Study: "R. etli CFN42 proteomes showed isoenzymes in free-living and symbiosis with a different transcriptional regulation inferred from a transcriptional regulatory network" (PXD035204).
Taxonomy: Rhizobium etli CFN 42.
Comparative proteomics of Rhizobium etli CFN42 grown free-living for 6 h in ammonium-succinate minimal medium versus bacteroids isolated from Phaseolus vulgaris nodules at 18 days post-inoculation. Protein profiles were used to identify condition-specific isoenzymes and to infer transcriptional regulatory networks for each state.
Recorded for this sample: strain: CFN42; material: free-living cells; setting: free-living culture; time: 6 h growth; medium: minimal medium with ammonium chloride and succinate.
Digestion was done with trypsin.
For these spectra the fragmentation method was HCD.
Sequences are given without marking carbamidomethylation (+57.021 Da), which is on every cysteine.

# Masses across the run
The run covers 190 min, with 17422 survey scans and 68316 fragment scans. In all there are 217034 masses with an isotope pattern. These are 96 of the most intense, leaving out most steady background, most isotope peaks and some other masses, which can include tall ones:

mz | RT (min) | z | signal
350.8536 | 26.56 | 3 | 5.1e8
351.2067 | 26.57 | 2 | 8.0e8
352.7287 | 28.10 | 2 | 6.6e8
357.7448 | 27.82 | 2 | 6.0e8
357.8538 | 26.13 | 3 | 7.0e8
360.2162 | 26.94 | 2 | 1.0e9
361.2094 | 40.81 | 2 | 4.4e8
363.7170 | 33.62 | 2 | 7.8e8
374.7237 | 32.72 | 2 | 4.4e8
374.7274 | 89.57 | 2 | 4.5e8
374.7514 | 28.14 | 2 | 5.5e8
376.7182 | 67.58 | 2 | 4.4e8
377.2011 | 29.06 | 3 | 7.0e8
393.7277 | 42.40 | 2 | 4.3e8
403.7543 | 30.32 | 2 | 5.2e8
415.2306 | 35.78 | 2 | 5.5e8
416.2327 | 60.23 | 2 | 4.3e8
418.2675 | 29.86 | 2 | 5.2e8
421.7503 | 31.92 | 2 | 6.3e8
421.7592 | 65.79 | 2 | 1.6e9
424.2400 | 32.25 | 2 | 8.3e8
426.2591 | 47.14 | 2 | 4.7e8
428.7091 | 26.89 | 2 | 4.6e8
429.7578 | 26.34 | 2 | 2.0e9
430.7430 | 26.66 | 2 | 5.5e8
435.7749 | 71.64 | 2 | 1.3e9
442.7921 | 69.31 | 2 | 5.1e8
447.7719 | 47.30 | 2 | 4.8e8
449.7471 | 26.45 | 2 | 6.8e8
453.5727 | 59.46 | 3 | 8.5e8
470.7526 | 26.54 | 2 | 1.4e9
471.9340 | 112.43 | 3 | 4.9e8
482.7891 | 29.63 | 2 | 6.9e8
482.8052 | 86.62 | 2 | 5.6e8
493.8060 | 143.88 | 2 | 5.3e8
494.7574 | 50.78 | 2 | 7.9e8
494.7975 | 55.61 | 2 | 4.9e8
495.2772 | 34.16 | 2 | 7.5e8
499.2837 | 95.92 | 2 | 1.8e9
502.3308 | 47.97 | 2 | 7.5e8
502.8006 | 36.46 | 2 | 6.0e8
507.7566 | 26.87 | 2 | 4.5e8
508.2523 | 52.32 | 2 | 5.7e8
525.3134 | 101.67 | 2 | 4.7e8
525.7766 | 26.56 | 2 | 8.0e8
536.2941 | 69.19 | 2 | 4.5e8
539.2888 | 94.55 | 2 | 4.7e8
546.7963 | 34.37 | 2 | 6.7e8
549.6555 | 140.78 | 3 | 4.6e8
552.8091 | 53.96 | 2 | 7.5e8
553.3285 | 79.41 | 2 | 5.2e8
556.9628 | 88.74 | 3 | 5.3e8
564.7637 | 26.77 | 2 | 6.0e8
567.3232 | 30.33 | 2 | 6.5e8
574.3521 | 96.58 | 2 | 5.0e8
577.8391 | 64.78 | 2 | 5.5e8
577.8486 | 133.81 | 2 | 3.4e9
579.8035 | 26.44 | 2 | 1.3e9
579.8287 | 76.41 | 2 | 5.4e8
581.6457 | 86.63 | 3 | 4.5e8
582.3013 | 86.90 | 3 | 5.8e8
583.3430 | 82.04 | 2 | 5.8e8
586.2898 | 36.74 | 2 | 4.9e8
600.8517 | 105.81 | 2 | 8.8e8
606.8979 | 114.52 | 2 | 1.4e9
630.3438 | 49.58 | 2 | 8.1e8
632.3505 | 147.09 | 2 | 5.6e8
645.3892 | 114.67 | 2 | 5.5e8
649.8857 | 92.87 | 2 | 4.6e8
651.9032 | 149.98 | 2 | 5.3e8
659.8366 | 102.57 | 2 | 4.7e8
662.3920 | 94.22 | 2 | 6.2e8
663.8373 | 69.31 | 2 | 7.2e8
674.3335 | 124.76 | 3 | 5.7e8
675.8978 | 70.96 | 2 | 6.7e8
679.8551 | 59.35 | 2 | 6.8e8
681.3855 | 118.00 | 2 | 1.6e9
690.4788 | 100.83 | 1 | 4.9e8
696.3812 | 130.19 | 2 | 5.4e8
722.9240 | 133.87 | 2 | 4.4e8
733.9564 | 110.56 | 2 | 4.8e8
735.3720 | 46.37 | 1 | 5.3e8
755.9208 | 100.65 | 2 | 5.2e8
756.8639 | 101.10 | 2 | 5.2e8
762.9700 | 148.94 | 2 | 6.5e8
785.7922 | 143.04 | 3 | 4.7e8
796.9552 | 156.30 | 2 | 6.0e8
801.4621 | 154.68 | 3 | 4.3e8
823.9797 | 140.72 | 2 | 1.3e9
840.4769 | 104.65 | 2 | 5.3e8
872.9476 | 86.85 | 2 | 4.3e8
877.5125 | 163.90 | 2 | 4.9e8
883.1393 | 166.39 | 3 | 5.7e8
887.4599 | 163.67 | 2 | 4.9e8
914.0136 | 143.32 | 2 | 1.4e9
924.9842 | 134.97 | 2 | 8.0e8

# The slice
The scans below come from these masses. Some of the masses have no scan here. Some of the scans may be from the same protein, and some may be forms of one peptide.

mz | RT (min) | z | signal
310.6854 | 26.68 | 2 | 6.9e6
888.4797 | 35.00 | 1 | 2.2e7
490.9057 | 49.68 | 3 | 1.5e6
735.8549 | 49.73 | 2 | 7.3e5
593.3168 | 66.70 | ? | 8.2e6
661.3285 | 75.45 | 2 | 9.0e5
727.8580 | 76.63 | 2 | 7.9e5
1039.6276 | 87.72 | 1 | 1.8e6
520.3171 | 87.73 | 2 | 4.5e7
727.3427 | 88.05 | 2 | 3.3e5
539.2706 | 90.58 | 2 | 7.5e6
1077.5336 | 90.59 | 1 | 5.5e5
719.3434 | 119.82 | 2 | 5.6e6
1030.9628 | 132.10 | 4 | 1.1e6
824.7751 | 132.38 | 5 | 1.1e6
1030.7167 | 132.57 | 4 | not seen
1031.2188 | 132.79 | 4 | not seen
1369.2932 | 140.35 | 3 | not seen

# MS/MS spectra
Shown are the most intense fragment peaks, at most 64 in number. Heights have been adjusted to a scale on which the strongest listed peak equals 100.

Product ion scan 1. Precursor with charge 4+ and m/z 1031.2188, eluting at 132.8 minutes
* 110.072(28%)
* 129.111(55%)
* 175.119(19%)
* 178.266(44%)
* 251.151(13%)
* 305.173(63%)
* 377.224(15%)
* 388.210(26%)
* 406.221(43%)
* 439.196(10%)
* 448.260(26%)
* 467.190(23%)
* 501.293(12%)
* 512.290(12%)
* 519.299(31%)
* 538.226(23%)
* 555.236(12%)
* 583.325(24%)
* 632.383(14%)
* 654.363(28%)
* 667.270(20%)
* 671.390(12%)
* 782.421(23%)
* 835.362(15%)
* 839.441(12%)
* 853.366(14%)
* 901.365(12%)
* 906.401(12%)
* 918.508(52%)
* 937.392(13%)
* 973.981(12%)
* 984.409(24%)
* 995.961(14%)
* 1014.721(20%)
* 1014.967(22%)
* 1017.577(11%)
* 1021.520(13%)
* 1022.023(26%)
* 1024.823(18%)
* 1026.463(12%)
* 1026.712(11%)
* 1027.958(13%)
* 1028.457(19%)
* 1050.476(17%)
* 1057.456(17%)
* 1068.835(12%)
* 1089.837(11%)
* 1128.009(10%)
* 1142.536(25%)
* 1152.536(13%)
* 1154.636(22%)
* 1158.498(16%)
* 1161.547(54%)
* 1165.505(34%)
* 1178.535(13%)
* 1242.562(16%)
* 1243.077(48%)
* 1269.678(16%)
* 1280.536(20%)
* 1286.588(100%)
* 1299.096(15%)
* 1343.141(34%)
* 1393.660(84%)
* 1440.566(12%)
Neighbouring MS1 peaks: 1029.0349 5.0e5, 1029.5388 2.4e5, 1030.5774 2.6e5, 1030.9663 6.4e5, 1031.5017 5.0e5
Peptide matches:
#1 AEEHAESVMPGFTHLQTAQPVTFGHHCM[Oxidation]AYVEMFGR as its M+3 isotope (30%)
#2 AEEHAESVMPGFTHLQTAQPVTFGHHCMAYVEM[Oxidation]FGR as its M+3 isotope (20%)
#3 AEEHAESVMPGFTHLQTAQ[Deamidated]PVTFGHHCMAYVEM[Oxidation]FGR as its M+2 isotope (5%)
Ions assigned for the first candidate: 175.119 -> y1, 1027.958 -> y17(2+), 467.190 -> b4, 538.226 -> b5, 667.270 -> b6, 853.366 -> b8, 984.409 -> b9, 995.961 -> y17-64(2+), 835.362 -> b8-18, 1343.141 -> b25-18(2+), 439.196 -> a4, 110.072 -> imm H, 1028.457 -> y17(2+) iso1

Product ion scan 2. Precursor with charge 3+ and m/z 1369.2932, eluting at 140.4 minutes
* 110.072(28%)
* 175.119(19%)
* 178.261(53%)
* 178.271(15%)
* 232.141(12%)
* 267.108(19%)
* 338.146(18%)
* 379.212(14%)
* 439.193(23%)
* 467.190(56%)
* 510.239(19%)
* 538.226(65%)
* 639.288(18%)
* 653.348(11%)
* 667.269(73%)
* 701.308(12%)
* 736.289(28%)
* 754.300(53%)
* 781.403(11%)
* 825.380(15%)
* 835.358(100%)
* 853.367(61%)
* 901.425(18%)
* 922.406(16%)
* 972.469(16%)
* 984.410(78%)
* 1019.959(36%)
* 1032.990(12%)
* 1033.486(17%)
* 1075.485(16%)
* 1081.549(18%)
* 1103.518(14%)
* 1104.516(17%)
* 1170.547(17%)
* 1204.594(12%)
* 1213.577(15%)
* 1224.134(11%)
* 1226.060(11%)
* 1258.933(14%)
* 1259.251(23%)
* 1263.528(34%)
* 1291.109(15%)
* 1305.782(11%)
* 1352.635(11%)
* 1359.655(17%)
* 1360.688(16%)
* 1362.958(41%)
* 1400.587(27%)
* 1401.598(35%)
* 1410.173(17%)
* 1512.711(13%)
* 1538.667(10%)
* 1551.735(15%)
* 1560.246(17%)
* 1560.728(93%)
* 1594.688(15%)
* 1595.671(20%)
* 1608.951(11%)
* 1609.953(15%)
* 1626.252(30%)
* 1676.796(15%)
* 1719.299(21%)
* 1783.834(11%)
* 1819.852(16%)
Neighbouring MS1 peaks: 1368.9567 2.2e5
Peptide matches:
#1 AEEHAESVMPGFTHLQTAQ[Deamidated]PVTFGHHCMAYVEMFGR as its M+2 isotope (40%)
#2 AEEHAESVMPGFTHLQ[Deamidated]TAQPVTFGHHCMAYVEMFGR as its M+2 isotope (35%)
#3 AEEHAESVMPGFTHLQTAQPVTFGHHCMAYVEMFGR as its M+3 isotope (15%)
Ions assigned for the first candidate: 175.119 -> y1, 232.141 -> y2, 379.212 -> y3, 639.288 -> y5, 901.425 -> y7, 972.469 -> y8, 1103.518 -> y9, 1263.528 -> y10, 1400.587 -> y11, 1594.688 -> y13, 1019.959 -> y17(2+), 1291.109 -> y22(2+), 1410.173 -> y24(2+), 1560.728 -> y27(2+), 1626.252 -> y28(2+), 1719.299 -> y30(2+), 1783.834 -> y31(2+), 467.190 -> b4, 538.226 -> b5, 667.269 -> b6, 754.300 -> b7, 853.367 -> b8, 984.410 -> b9, 1033.486 -> b19(2+), 1352.635 -> b25(2+), 1075.485 -> y18-18(2+), 1226.060 -> y21-17(2+), 1551.735 -> y27-18(2+), 736.289 -> b7-18, 835.358 -> b8-18, 439.193 -> a4, 825.380 -> a8, 1362.958 -> parent-17(3+), 267.108 -> internal EH, 338.146 -> internal EHA, 653.348 -> internal PGFTHL, 110.072 -> imm H, 1104.516 -> y9 iso1, 1401.598 -> y11 iso1

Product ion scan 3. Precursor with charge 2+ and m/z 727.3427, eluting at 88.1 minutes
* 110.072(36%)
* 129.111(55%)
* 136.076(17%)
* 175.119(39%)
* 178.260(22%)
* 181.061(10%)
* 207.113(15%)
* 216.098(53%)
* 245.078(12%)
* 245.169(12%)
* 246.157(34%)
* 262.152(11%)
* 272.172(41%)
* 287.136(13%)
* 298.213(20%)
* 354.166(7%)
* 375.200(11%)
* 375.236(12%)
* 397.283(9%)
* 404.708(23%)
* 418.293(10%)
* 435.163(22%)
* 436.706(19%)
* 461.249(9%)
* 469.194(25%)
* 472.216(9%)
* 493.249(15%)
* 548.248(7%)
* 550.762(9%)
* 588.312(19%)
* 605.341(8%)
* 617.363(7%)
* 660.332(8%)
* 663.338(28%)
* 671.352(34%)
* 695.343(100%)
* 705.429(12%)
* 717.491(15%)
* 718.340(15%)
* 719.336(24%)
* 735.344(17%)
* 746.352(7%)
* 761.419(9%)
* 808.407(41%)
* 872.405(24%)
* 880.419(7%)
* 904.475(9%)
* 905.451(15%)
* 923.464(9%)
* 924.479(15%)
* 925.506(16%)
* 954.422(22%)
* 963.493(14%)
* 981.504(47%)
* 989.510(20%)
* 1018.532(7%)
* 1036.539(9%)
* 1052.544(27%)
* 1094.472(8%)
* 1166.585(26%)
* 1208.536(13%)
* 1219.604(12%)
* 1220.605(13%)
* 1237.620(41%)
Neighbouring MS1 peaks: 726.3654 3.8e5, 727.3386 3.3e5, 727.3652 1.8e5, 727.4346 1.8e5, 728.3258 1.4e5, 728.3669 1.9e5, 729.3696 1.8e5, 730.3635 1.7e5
Peptide matches:
#1 [Gln->pyro-Glu]-QLEDIHM[Oxidation]NVEAR (99%)
Ions assigned: 175.119 -> y1, 246.157 -> y2, 375.200 -> y3, 588.312 -> y5, 735.344 -> y6, 872.405 -> y7, 436.706 -> y7(2+), 493.249 -> y8(2+), 550.762 -> y9(2+), 354.166 -> b3, 469.194 -> b4, 719.336 -> b6, 1208.536 -> b10, 671.352 -> y6-64, 808.407 -> y7-64, 404.708 -> y7-64(2+), 461.249 -> y8-64(2+), 207.113 -> b2-18, 695.343 -> parent-64(2+), 718.340 -> parent-18(2+), 110.072 -> imm H

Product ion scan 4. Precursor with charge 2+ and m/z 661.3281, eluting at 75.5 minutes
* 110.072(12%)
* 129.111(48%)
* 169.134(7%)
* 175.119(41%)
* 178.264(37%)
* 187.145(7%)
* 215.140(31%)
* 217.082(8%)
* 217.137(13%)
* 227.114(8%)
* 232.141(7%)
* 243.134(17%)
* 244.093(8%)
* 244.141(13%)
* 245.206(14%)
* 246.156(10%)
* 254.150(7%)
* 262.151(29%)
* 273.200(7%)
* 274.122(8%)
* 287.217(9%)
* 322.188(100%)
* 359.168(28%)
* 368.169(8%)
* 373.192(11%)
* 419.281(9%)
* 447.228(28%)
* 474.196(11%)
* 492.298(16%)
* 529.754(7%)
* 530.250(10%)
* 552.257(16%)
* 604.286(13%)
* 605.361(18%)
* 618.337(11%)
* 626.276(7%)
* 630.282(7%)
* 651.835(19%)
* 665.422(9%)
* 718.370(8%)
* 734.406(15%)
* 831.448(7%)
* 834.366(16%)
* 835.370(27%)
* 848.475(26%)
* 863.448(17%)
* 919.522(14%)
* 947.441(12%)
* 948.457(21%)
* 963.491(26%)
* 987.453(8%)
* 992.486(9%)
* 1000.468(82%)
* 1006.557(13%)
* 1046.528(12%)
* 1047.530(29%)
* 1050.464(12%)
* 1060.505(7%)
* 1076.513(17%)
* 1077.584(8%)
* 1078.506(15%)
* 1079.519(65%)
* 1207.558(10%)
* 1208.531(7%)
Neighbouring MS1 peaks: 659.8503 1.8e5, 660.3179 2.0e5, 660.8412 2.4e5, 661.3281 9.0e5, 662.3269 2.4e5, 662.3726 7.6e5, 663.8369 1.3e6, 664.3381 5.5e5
Peptide matches:
#1 SRN[Deamidated]DQVALDFR (99%)
Ions assigned: 175.119 -> y1, 322.188 -> y2, 963.491 -> y8, 244.141 -> b2, 359.168 -> b3, 474.196 -> b4, 1000.468 -> b9, 1060.505 -> y9-18, 227.114 -> b2-17, 447.228 -> internal ALDF

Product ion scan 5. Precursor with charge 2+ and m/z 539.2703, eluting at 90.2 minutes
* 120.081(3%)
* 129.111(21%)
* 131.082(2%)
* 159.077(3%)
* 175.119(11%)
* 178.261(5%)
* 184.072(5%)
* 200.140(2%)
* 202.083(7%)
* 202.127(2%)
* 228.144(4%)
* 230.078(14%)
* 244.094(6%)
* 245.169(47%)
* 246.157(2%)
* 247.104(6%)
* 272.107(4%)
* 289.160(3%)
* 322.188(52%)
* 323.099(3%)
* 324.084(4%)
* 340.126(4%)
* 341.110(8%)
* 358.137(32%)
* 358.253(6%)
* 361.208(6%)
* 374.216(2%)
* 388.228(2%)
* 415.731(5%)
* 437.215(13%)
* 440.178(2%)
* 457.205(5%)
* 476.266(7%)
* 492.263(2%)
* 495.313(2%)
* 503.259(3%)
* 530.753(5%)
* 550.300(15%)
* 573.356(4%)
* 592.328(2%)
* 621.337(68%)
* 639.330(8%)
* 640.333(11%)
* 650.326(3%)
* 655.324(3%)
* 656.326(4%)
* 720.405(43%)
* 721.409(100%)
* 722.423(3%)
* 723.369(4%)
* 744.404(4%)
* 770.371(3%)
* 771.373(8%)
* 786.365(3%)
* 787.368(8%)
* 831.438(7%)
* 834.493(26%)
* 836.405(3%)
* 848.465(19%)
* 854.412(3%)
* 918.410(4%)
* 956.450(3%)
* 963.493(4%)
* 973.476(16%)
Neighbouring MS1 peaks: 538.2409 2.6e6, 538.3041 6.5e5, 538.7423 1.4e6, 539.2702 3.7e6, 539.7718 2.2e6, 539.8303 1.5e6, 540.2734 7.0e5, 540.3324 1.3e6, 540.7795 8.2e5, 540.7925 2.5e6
Compared with scan 4, this peptide measures about 244.12 Da lighter. Shared peaks include that scan's y1, y2 and y8. Moved by the same mass: scan 4's b4 to 230.078 (b2 here).
Peptide matches:
#1 NDQVALDFR (99%)
Ions assigned: 175.119 -> y1, 322.188 -> y2, 437.215 -> y3, 550.300 -> y4, 621.337 -> y5, 720.405 -> y6, 848.465 -> y7, 963.493 -> y8, 230.078 -> b2, 358.137 -> b3, 457.205 -> b4, 831.438 -> y7-17, 415.731 -> y7-18(2+), 340.126 -> b3-18, 341.110 -> b3-17, 440.178 -> b4-17, 202.083 -> a2, 530.753 -> parent-17(2+), 244.094 -> internal DQ, 120.081 -> imm F

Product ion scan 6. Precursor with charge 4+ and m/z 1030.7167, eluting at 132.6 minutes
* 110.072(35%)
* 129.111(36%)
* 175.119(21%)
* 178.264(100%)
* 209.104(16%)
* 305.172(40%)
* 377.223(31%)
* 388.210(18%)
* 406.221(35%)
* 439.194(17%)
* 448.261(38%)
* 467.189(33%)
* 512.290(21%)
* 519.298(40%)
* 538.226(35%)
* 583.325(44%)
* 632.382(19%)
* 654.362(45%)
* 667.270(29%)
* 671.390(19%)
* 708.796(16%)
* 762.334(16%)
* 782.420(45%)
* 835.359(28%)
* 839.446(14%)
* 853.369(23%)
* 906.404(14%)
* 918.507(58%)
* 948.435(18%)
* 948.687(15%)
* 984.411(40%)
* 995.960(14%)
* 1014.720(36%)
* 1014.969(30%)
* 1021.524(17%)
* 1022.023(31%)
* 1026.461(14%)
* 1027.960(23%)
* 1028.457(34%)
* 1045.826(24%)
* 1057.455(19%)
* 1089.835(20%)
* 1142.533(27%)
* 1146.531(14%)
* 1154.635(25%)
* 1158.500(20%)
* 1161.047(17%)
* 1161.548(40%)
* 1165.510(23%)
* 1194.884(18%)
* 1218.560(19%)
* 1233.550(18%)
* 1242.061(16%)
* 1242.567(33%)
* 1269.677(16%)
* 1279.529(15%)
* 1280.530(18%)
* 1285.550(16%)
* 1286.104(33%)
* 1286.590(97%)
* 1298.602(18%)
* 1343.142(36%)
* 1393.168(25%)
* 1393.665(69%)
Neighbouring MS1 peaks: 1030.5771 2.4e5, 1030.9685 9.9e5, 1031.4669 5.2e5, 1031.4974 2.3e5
Peptide matches:
#1 AEEHAESVMPGFTHLQTAQPVTFGHHCMAYVEM[Oxidation]FGR as its M+1 isotope (45%)
#2 AEEHAESVMPGFTHLQTAQPVTFGHHCM[Oxidation]AYVEMFGR as its M+1 isotope (40%)
Ions assigned for the first candidate: 175.119 -> y1, 1279.529 -> y10, 708.796 -> y11(2+), 1027.960 -> y17(2+), 1242.061 -> y21(2+), 1298.602 -> y22(2+), 1045.826 -> y27(3+), 467.189 -> b4, 538.226 -> b5, 667.270 -> b6, 853.369 -> b8, 984.411 -> b9, 1285.550 -> b12, 762.334 -> b14(2+), 995.960 -> y17-64(2+), 1233.550 -> y21-17(2+), 835.359 -> b8-18, 1343.142 -> b25-18(2+), 439.194 -> a4, 110.072 -> imm H, 1028.457 -> y17(2+) iso1, 1242.567 -> y21(2+) iso1, 1280.530 -> y10 iso1

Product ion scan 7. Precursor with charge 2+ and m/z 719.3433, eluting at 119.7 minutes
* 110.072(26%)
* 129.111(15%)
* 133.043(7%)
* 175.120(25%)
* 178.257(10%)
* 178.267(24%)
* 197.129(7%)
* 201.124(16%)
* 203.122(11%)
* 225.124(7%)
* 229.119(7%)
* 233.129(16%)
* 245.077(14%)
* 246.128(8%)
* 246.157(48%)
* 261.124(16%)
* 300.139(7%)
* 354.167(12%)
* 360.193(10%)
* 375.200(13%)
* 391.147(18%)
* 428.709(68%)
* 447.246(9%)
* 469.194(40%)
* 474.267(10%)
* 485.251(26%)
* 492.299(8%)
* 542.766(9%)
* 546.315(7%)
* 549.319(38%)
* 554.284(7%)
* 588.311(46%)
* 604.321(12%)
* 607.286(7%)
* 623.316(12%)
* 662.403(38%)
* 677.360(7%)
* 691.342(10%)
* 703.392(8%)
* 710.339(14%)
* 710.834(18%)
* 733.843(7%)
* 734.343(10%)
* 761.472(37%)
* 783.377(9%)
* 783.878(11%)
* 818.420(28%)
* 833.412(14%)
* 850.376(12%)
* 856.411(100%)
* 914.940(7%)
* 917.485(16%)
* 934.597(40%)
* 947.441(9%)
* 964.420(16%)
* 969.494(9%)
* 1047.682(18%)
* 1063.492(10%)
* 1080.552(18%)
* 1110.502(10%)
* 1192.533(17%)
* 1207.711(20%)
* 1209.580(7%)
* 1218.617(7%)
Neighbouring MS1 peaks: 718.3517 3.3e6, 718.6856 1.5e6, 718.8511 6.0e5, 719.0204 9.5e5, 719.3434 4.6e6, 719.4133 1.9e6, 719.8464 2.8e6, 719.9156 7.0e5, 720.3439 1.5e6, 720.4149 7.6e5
Against scan 3, the neutral mass is about 16.00 Da lighter. Shared peaks include scan 3's b3, b4, y1, y2, y3 and y5. Shifted by that mass, divided by the ion's charge: that scan's b10 to 1192.533, y7 to 856.411, y7(2+) to 428.709, y8(2+) to 485.251, y9(2+) to 542.766.
Peptide matches:
#1 [Gln->pyro-Glu]-QLEDIHMNVEAR (99%)
Ions assigned: 175.120 -> y1, 246.157 -> y2, 375.200 -> y3, 474.267 -> y4, 588.311 -> y5, 856.411 -> y7, 428.709 -> y7(2+), 969.494 -> y8, 485.251 -> y8(2+), 542.766 -> y9(2+), 607.286 -> y10(2+), 225.124 -> b2, 354.167 -> b3, 469.194 -> b4, 850.376 -> b7, 964.420 -> b8, 1063.492 -> b9, 1192.533 -> b10, 197.129 -> a2, 710.339 -> parent-18(2+), 710.834 -> parent-17(2+), 201.124 -> internal DI-28, 229.119 -> internal DI, 245.077 -> internal ED, 110.072 -> imm H
Probable second peptide in the scan: SAAEYVDVGMAGIR/2 at m/z 719.85, with 604.321 -> y6, 703.392 -> y7, 818.420 -> y8, 917.485 -> y9, 1080.552 -> y10

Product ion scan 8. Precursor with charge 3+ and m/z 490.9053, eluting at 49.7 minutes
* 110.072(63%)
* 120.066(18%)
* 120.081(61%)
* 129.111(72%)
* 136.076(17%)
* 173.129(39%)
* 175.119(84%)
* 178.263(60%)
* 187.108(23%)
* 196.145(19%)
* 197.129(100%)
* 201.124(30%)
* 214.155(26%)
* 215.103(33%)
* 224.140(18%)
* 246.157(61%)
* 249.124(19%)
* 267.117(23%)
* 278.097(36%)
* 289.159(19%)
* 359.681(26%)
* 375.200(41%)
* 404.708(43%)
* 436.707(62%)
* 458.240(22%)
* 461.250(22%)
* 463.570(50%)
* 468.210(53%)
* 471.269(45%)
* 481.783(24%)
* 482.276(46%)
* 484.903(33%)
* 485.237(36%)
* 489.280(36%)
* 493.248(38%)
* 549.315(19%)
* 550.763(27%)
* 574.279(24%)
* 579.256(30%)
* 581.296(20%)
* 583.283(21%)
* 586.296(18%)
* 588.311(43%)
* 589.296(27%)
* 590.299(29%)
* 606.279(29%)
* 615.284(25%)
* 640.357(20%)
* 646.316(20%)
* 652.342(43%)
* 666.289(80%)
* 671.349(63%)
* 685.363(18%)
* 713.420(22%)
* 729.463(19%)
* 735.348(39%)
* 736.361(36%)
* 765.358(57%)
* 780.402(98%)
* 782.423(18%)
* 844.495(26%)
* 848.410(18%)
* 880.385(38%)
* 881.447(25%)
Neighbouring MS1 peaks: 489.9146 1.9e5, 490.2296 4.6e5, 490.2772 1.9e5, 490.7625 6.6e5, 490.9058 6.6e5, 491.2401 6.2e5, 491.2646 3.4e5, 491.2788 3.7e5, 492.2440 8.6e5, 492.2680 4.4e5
Compared with scan 3, this peptide measures about 17.02 Da heavier. Recurring here: scan 3's y1, y2, y3, y5, y6, y7(2+), y8(2+) and y9(2+). Moved by the same mass: scan 3's b6 to 736.361.
Peptide matches:
#1 QLEDIHM[Oxidation]NVEAR (99%)
Ions assigned: 175.119 -> y1, 246.157 -> y2, 375.200 -> y3, 588.311 -> y5, 735.348 -> y6, 436.707 -> y7(2+), 493.248 -> y8(2+), 550.763 -> y9(2+), 615.284 -> y10(2+), 736.361 -> b6, 671.349 -> y6-64, 404.708 -> y7-64(2+), 461.250 -> y8-64(2+), 583.283 -> y10-64(2+), 606.279 -> y10-18(2+), 224.140 -> b2-18, 468.210 -> b4-18, 581.296 -> b5-18, 359.681 -> b6-18(2+), 214.155 -> a2, 484.903 -> parent-18(3+), 110.072 -> imm H, 485.237 -> parent-18(3+) iso1

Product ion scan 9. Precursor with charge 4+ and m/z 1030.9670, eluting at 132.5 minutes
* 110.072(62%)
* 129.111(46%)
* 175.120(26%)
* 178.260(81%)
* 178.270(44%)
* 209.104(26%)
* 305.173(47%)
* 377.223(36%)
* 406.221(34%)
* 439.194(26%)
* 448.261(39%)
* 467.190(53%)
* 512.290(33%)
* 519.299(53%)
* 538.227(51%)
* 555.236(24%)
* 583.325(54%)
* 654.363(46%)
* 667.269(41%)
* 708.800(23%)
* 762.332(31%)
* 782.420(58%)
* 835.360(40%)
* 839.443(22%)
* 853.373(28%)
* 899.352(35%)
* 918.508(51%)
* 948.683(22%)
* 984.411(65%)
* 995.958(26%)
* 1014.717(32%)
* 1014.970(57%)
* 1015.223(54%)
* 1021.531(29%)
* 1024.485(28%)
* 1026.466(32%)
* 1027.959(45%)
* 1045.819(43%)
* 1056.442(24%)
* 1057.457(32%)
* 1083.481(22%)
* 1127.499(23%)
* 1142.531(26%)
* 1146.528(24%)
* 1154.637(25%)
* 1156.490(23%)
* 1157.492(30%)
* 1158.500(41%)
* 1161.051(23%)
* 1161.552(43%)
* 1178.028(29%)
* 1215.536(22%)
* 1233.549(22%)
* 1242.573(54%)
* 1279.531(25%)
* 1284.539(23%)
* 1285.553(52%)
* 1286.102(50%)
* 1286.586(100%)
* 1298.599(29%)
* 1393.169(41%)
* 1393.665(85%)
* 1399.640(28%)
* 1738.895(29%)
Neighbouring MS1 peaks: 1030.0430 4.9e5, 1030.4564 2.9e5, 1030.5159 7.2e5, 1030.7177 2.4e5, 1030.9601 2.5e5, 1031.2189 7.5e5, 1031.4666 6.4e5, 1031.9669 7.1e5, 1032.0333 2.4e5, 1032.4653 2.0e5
Peptide matches:
#1 AEEHAESVMPGFTHLQTAQPVTFGHHCMAYVEM[Oxidation]FGR as its M+2 isotope (45%)
#2 AEEHAESVMPGFTHLQTAQPVTFGHHCM[Oxidation]AYVEMFGR as its M+2 isotope (40%)
Ions assigned for the first candidate: 175.120 -> y1, 1279.531 -> y10, 708.800 -> y11(2+), 1027.959 -> y17(2+), 1127.499 -> y19(2+), 1178.028 -> y20(2+), 1298.599 -> y22(2+), 1045.819 -> y27(3+), 467.190 -> b4, 538.227 -> b5, 667.269 -> b6, 853.373 -> b8, 984.411 -> b9, 1285.553 -> b12, 762.332 -> b14(2+), 1215.536 -> y10-64, 995.958 -> y17-64(2+), 1083.481 -> y18-17(2+), 1233.549 -> y21-17(2+), 835.360 -> b8-18, 439.194 -> a4, 110.072 -> imm H

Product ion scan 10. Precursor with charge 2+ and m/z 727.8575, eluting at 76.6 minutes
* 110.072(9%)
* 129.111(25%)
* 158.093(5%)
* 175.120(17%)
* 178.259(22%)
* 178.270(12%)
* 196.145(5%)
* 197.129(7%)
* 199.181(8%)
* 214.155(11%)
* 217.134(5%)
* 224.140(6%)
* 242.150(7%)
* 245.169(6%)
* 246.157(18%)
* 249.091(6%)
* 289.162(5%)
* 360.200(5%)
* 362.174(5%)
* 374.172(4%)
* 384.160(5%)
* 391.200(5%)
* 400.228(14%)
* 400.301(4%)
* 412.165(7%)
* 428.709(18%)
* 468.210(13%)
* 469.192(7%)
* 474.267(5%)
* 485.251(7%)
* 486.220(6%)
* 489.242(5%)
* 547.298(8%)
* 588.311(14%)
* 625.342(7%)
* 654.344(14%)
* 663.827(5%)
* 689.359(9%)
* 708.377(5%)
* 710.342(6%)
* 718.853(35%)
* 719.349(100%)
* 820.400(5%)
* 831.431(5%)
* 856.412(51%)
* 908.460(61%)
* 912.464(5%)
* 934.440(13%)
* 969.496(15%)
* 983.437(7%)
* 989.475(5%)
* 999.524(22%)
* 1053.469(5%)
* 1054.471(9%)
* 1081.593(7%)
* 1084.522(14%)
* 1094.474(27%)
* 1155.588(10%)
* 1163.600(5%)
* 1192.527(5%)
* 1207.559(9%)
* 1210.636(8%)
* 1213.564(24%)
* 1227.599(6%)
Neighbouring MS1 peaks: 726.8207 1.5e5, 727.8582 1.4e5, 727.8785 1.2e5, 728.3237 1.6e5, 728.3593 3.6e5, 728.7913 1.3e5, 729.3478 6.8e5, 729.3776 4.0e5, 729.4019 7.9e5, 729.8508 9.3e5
Against scan 8, the neutral mass is about 15.99 Da lighter. The peaks in common include scan 8's y1, y2 and y5. Shifted by that mass, divided by the ion's charge: that scan's y6 to 719.349, y7(2+) to 428.709, y8(2+) to 485.251.
Peptide matches:
#1 QLEDIHMNVEAR (99%)
Ions assigned: 175.120 -> y1, 246.157 -> y2, 474.267 -> y4, 588.311 -> y5, 719.349 -> y6, 856.412 -> y7, 428.709 -> y7(2+), 969.496 -> y8, 485.251 -> y8(2+), 1084.522 -> y9, 1213.564 -> y10, 663.827 -> y11(2+), 242.150 -> b2, 486.220 -> b4, 158.093 -> y1-17, 224.140 -> b2-18, 468.210 -> b4-18, 469.192 -> b4-17, 1192.527 -> b10-17, 214.155 -> a2, 718.853 -> parent-18(2+), 110.072 -> imm H

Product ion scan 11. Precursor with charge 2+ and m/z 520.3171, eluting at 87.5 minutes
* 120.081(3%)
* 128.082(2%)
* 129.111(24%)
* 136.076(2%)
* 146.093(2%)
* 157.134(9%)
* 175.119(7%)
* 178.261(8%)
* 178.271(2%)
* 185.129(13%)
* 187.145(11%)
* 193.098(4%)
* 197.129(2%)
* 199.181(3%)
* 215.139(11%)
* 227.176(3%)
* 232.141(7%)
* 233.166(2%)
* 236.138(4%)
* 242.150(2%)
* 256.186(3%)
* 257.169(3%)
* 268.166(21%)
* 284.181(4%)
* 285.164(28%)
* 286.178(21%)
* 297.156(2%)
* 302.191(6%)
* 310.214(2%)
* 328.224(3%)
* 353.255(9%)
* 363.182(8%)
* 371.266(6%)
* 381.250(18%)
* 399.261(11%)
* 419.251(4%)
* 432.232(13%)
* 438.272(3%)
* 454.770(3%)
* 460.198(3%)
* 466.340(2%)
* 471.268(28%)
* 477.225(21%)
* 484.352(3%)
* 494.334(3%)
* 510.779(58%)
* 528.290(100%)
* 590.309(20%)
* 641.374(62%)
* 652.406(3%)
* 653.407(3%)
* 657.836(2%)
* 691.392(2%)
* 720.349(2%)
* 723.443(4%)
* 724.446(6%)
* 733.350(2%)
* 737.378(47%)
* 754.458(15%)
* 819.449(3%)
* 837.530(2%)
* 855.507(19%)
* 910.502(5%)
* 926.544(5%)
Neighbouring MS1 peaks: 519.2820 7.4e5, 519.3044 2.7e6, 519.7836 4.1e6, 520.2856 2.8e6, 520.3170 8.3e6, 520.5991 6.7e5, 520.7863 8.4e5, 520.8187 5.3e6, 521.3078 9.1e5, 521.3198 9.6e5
Peptide matches:
#1 LATLIGPAAGR (99%)
Ions assigned: 175.119 -> y1, 232.141 -> y2, 471.268 -> y5, 236.138 -> y5(2+), 528.290 -> y6, 641.374 -> y7, 754.458 -> y8, 855.507 -> y9, 926.544 -> y10, 185.129 -> b2, 286.178 -> b3, 399.261 -> b4, 419.251 -> y9-18(2+), 454.770 -> y10-18(2+), 268.166 -> b3-18, 381.250 -> b4-18, 494.334 -> b5-18, 157.134 -> a2, 371.266 -> a4, 187.145 -> internal TL-28, 197.129 -> internal TL-18, 199.181 -> internal LI-28, 215.139 -> internal TL, 227.176 -> internal LI, 297.156 -> internal GPAA, 310.214 -> internal TLI-18, 328.224 -> internal TLI

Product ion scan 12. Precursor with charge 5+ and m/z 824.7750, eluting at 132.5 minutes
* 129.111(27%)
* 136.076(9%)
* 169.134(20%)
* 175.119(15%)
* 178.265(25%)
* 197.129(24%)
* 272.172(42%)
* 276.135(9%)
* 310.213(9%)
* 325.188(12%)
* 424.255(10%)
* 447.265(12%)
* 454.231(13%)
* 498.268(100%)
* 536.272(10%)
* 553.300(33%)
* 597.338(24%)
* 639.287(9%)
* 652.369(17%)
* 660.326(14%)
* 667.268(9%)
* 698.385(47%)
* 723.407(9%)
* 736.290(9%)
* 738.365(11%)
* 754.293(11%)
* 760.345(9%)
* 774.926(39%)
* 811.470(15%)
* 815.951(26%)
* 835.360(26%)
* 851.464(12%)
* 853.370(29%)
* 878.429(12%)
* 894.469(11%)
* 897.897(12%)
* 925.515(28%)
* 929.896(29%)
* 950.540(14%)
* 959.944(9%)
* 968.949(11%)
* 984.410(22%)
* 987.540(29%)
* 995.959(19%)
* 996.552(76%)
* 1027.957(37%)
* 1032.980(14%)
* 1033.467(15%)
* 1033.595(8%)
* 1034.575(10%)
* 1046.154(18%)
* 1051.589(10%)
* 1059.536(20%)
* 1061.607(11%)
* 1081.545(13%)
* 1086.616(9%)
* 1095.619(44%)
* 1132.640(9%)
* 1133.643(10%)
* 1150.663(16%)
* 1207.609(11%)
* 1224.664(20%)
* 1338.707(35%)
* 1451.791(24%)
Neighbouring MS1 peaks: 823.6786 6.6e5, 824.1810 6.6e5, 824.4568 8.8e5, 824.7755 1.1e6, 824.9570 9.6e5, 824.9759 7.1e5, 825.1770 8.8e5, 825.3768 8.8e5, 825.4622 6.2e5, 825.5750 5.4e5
Peptide matches:
#1 AEEHAESVMPGFTHLQTAQPVTFGHHCM[Oxidation]AYVEMFGR as its M+1 isotope (90%)
Ions assigned: 175.119 -> y1, 639.287 -> y5, 738.365 -> y6, 929.896 -> y15(2+), 1027.957 -> y17(2+), 667.268 -> b6, 853.370 -> b8, 984.410 -> b9, 968.949 -> b18(2+), 1032.980 -> b19(2+), 897.897 -> y15-64(2+), 995.959 -> y17-64(2+), 736.290 -> b7-18, 835.360 -> b8-18, 959.944 -> b18-18(2+), 136.076 -> imm Y

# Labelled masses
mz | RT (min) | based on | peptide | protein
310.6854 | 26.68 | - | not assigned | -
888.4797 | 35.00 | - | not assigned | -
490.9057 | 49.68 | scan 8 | QLEDIHM[Oxidation]NVEAR | argH
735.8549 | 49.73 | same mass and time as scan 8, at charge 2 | QLEDIHM[Oxidation]NVEAR | argH
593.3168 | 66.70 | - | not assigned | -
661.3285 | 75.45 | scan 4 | SRN[Deamidated]DQVALDFR | argH
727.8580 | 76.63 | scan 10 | QLEDIHMNVEAR | argH
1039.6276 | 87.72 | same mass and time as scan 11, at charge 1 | LATLIGPAAGR | argH
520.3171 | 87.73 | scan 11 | LATLIGPAAGR | argH
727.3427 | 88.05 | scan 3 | [Gln->pyro-Glu]-QLEDIHM[Oxidation]NVEAR | argH
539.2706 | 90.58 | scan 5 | NDQVALDFR | argH
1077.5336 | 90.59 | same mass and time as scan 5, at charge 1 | NDQVALDFR | argH
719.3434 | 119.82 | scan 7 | [Gln->pyro-Glu]-QLEDIHMNVEAR | argH
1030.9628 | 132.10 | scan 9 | AEEHAESVMPGFTHLQTAQPVTFGHHCMAYVEM[Oxidation]FGR as its M+2 isotope (site uncertain) | argH
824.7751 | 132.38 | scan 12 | AEEHAESVMPGFTHLQTAQPVTFGHHCM[Oxidation]AYVEMFGR as its M+1 isotope | argH
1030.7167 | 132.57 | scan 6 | AEEHAESVMPGFTHLQTAQPVTFGHHCMAYVEM[Oxidation]FGR as its M+1 isotope (site uncertain) | argH
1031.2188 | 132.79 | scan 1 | AEEHAESVMPGFTHLQTAQPVTFGHHCM[Oxidation]AYVEMFGR as its M+3 isotope (only a guess) | argH, if the peptide is right
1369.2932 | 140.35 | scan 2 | AEEHAESVMPGFTHLQTAQ[Deamidated]PVTFGHHCMAYVEMFGR as its M+2 isotope (uncertain) | argH

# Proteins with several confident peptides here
- Scans 2, 3, 4, 5, 6, 7, 8, 9, 10, 11 and 12: 5 peptides of Argininosuccinate lyase (argH, Q2K3P2). These scans cover residues 90-112, 118-128 and 153-188 of its 467 residues. Scan 1 may belong here too.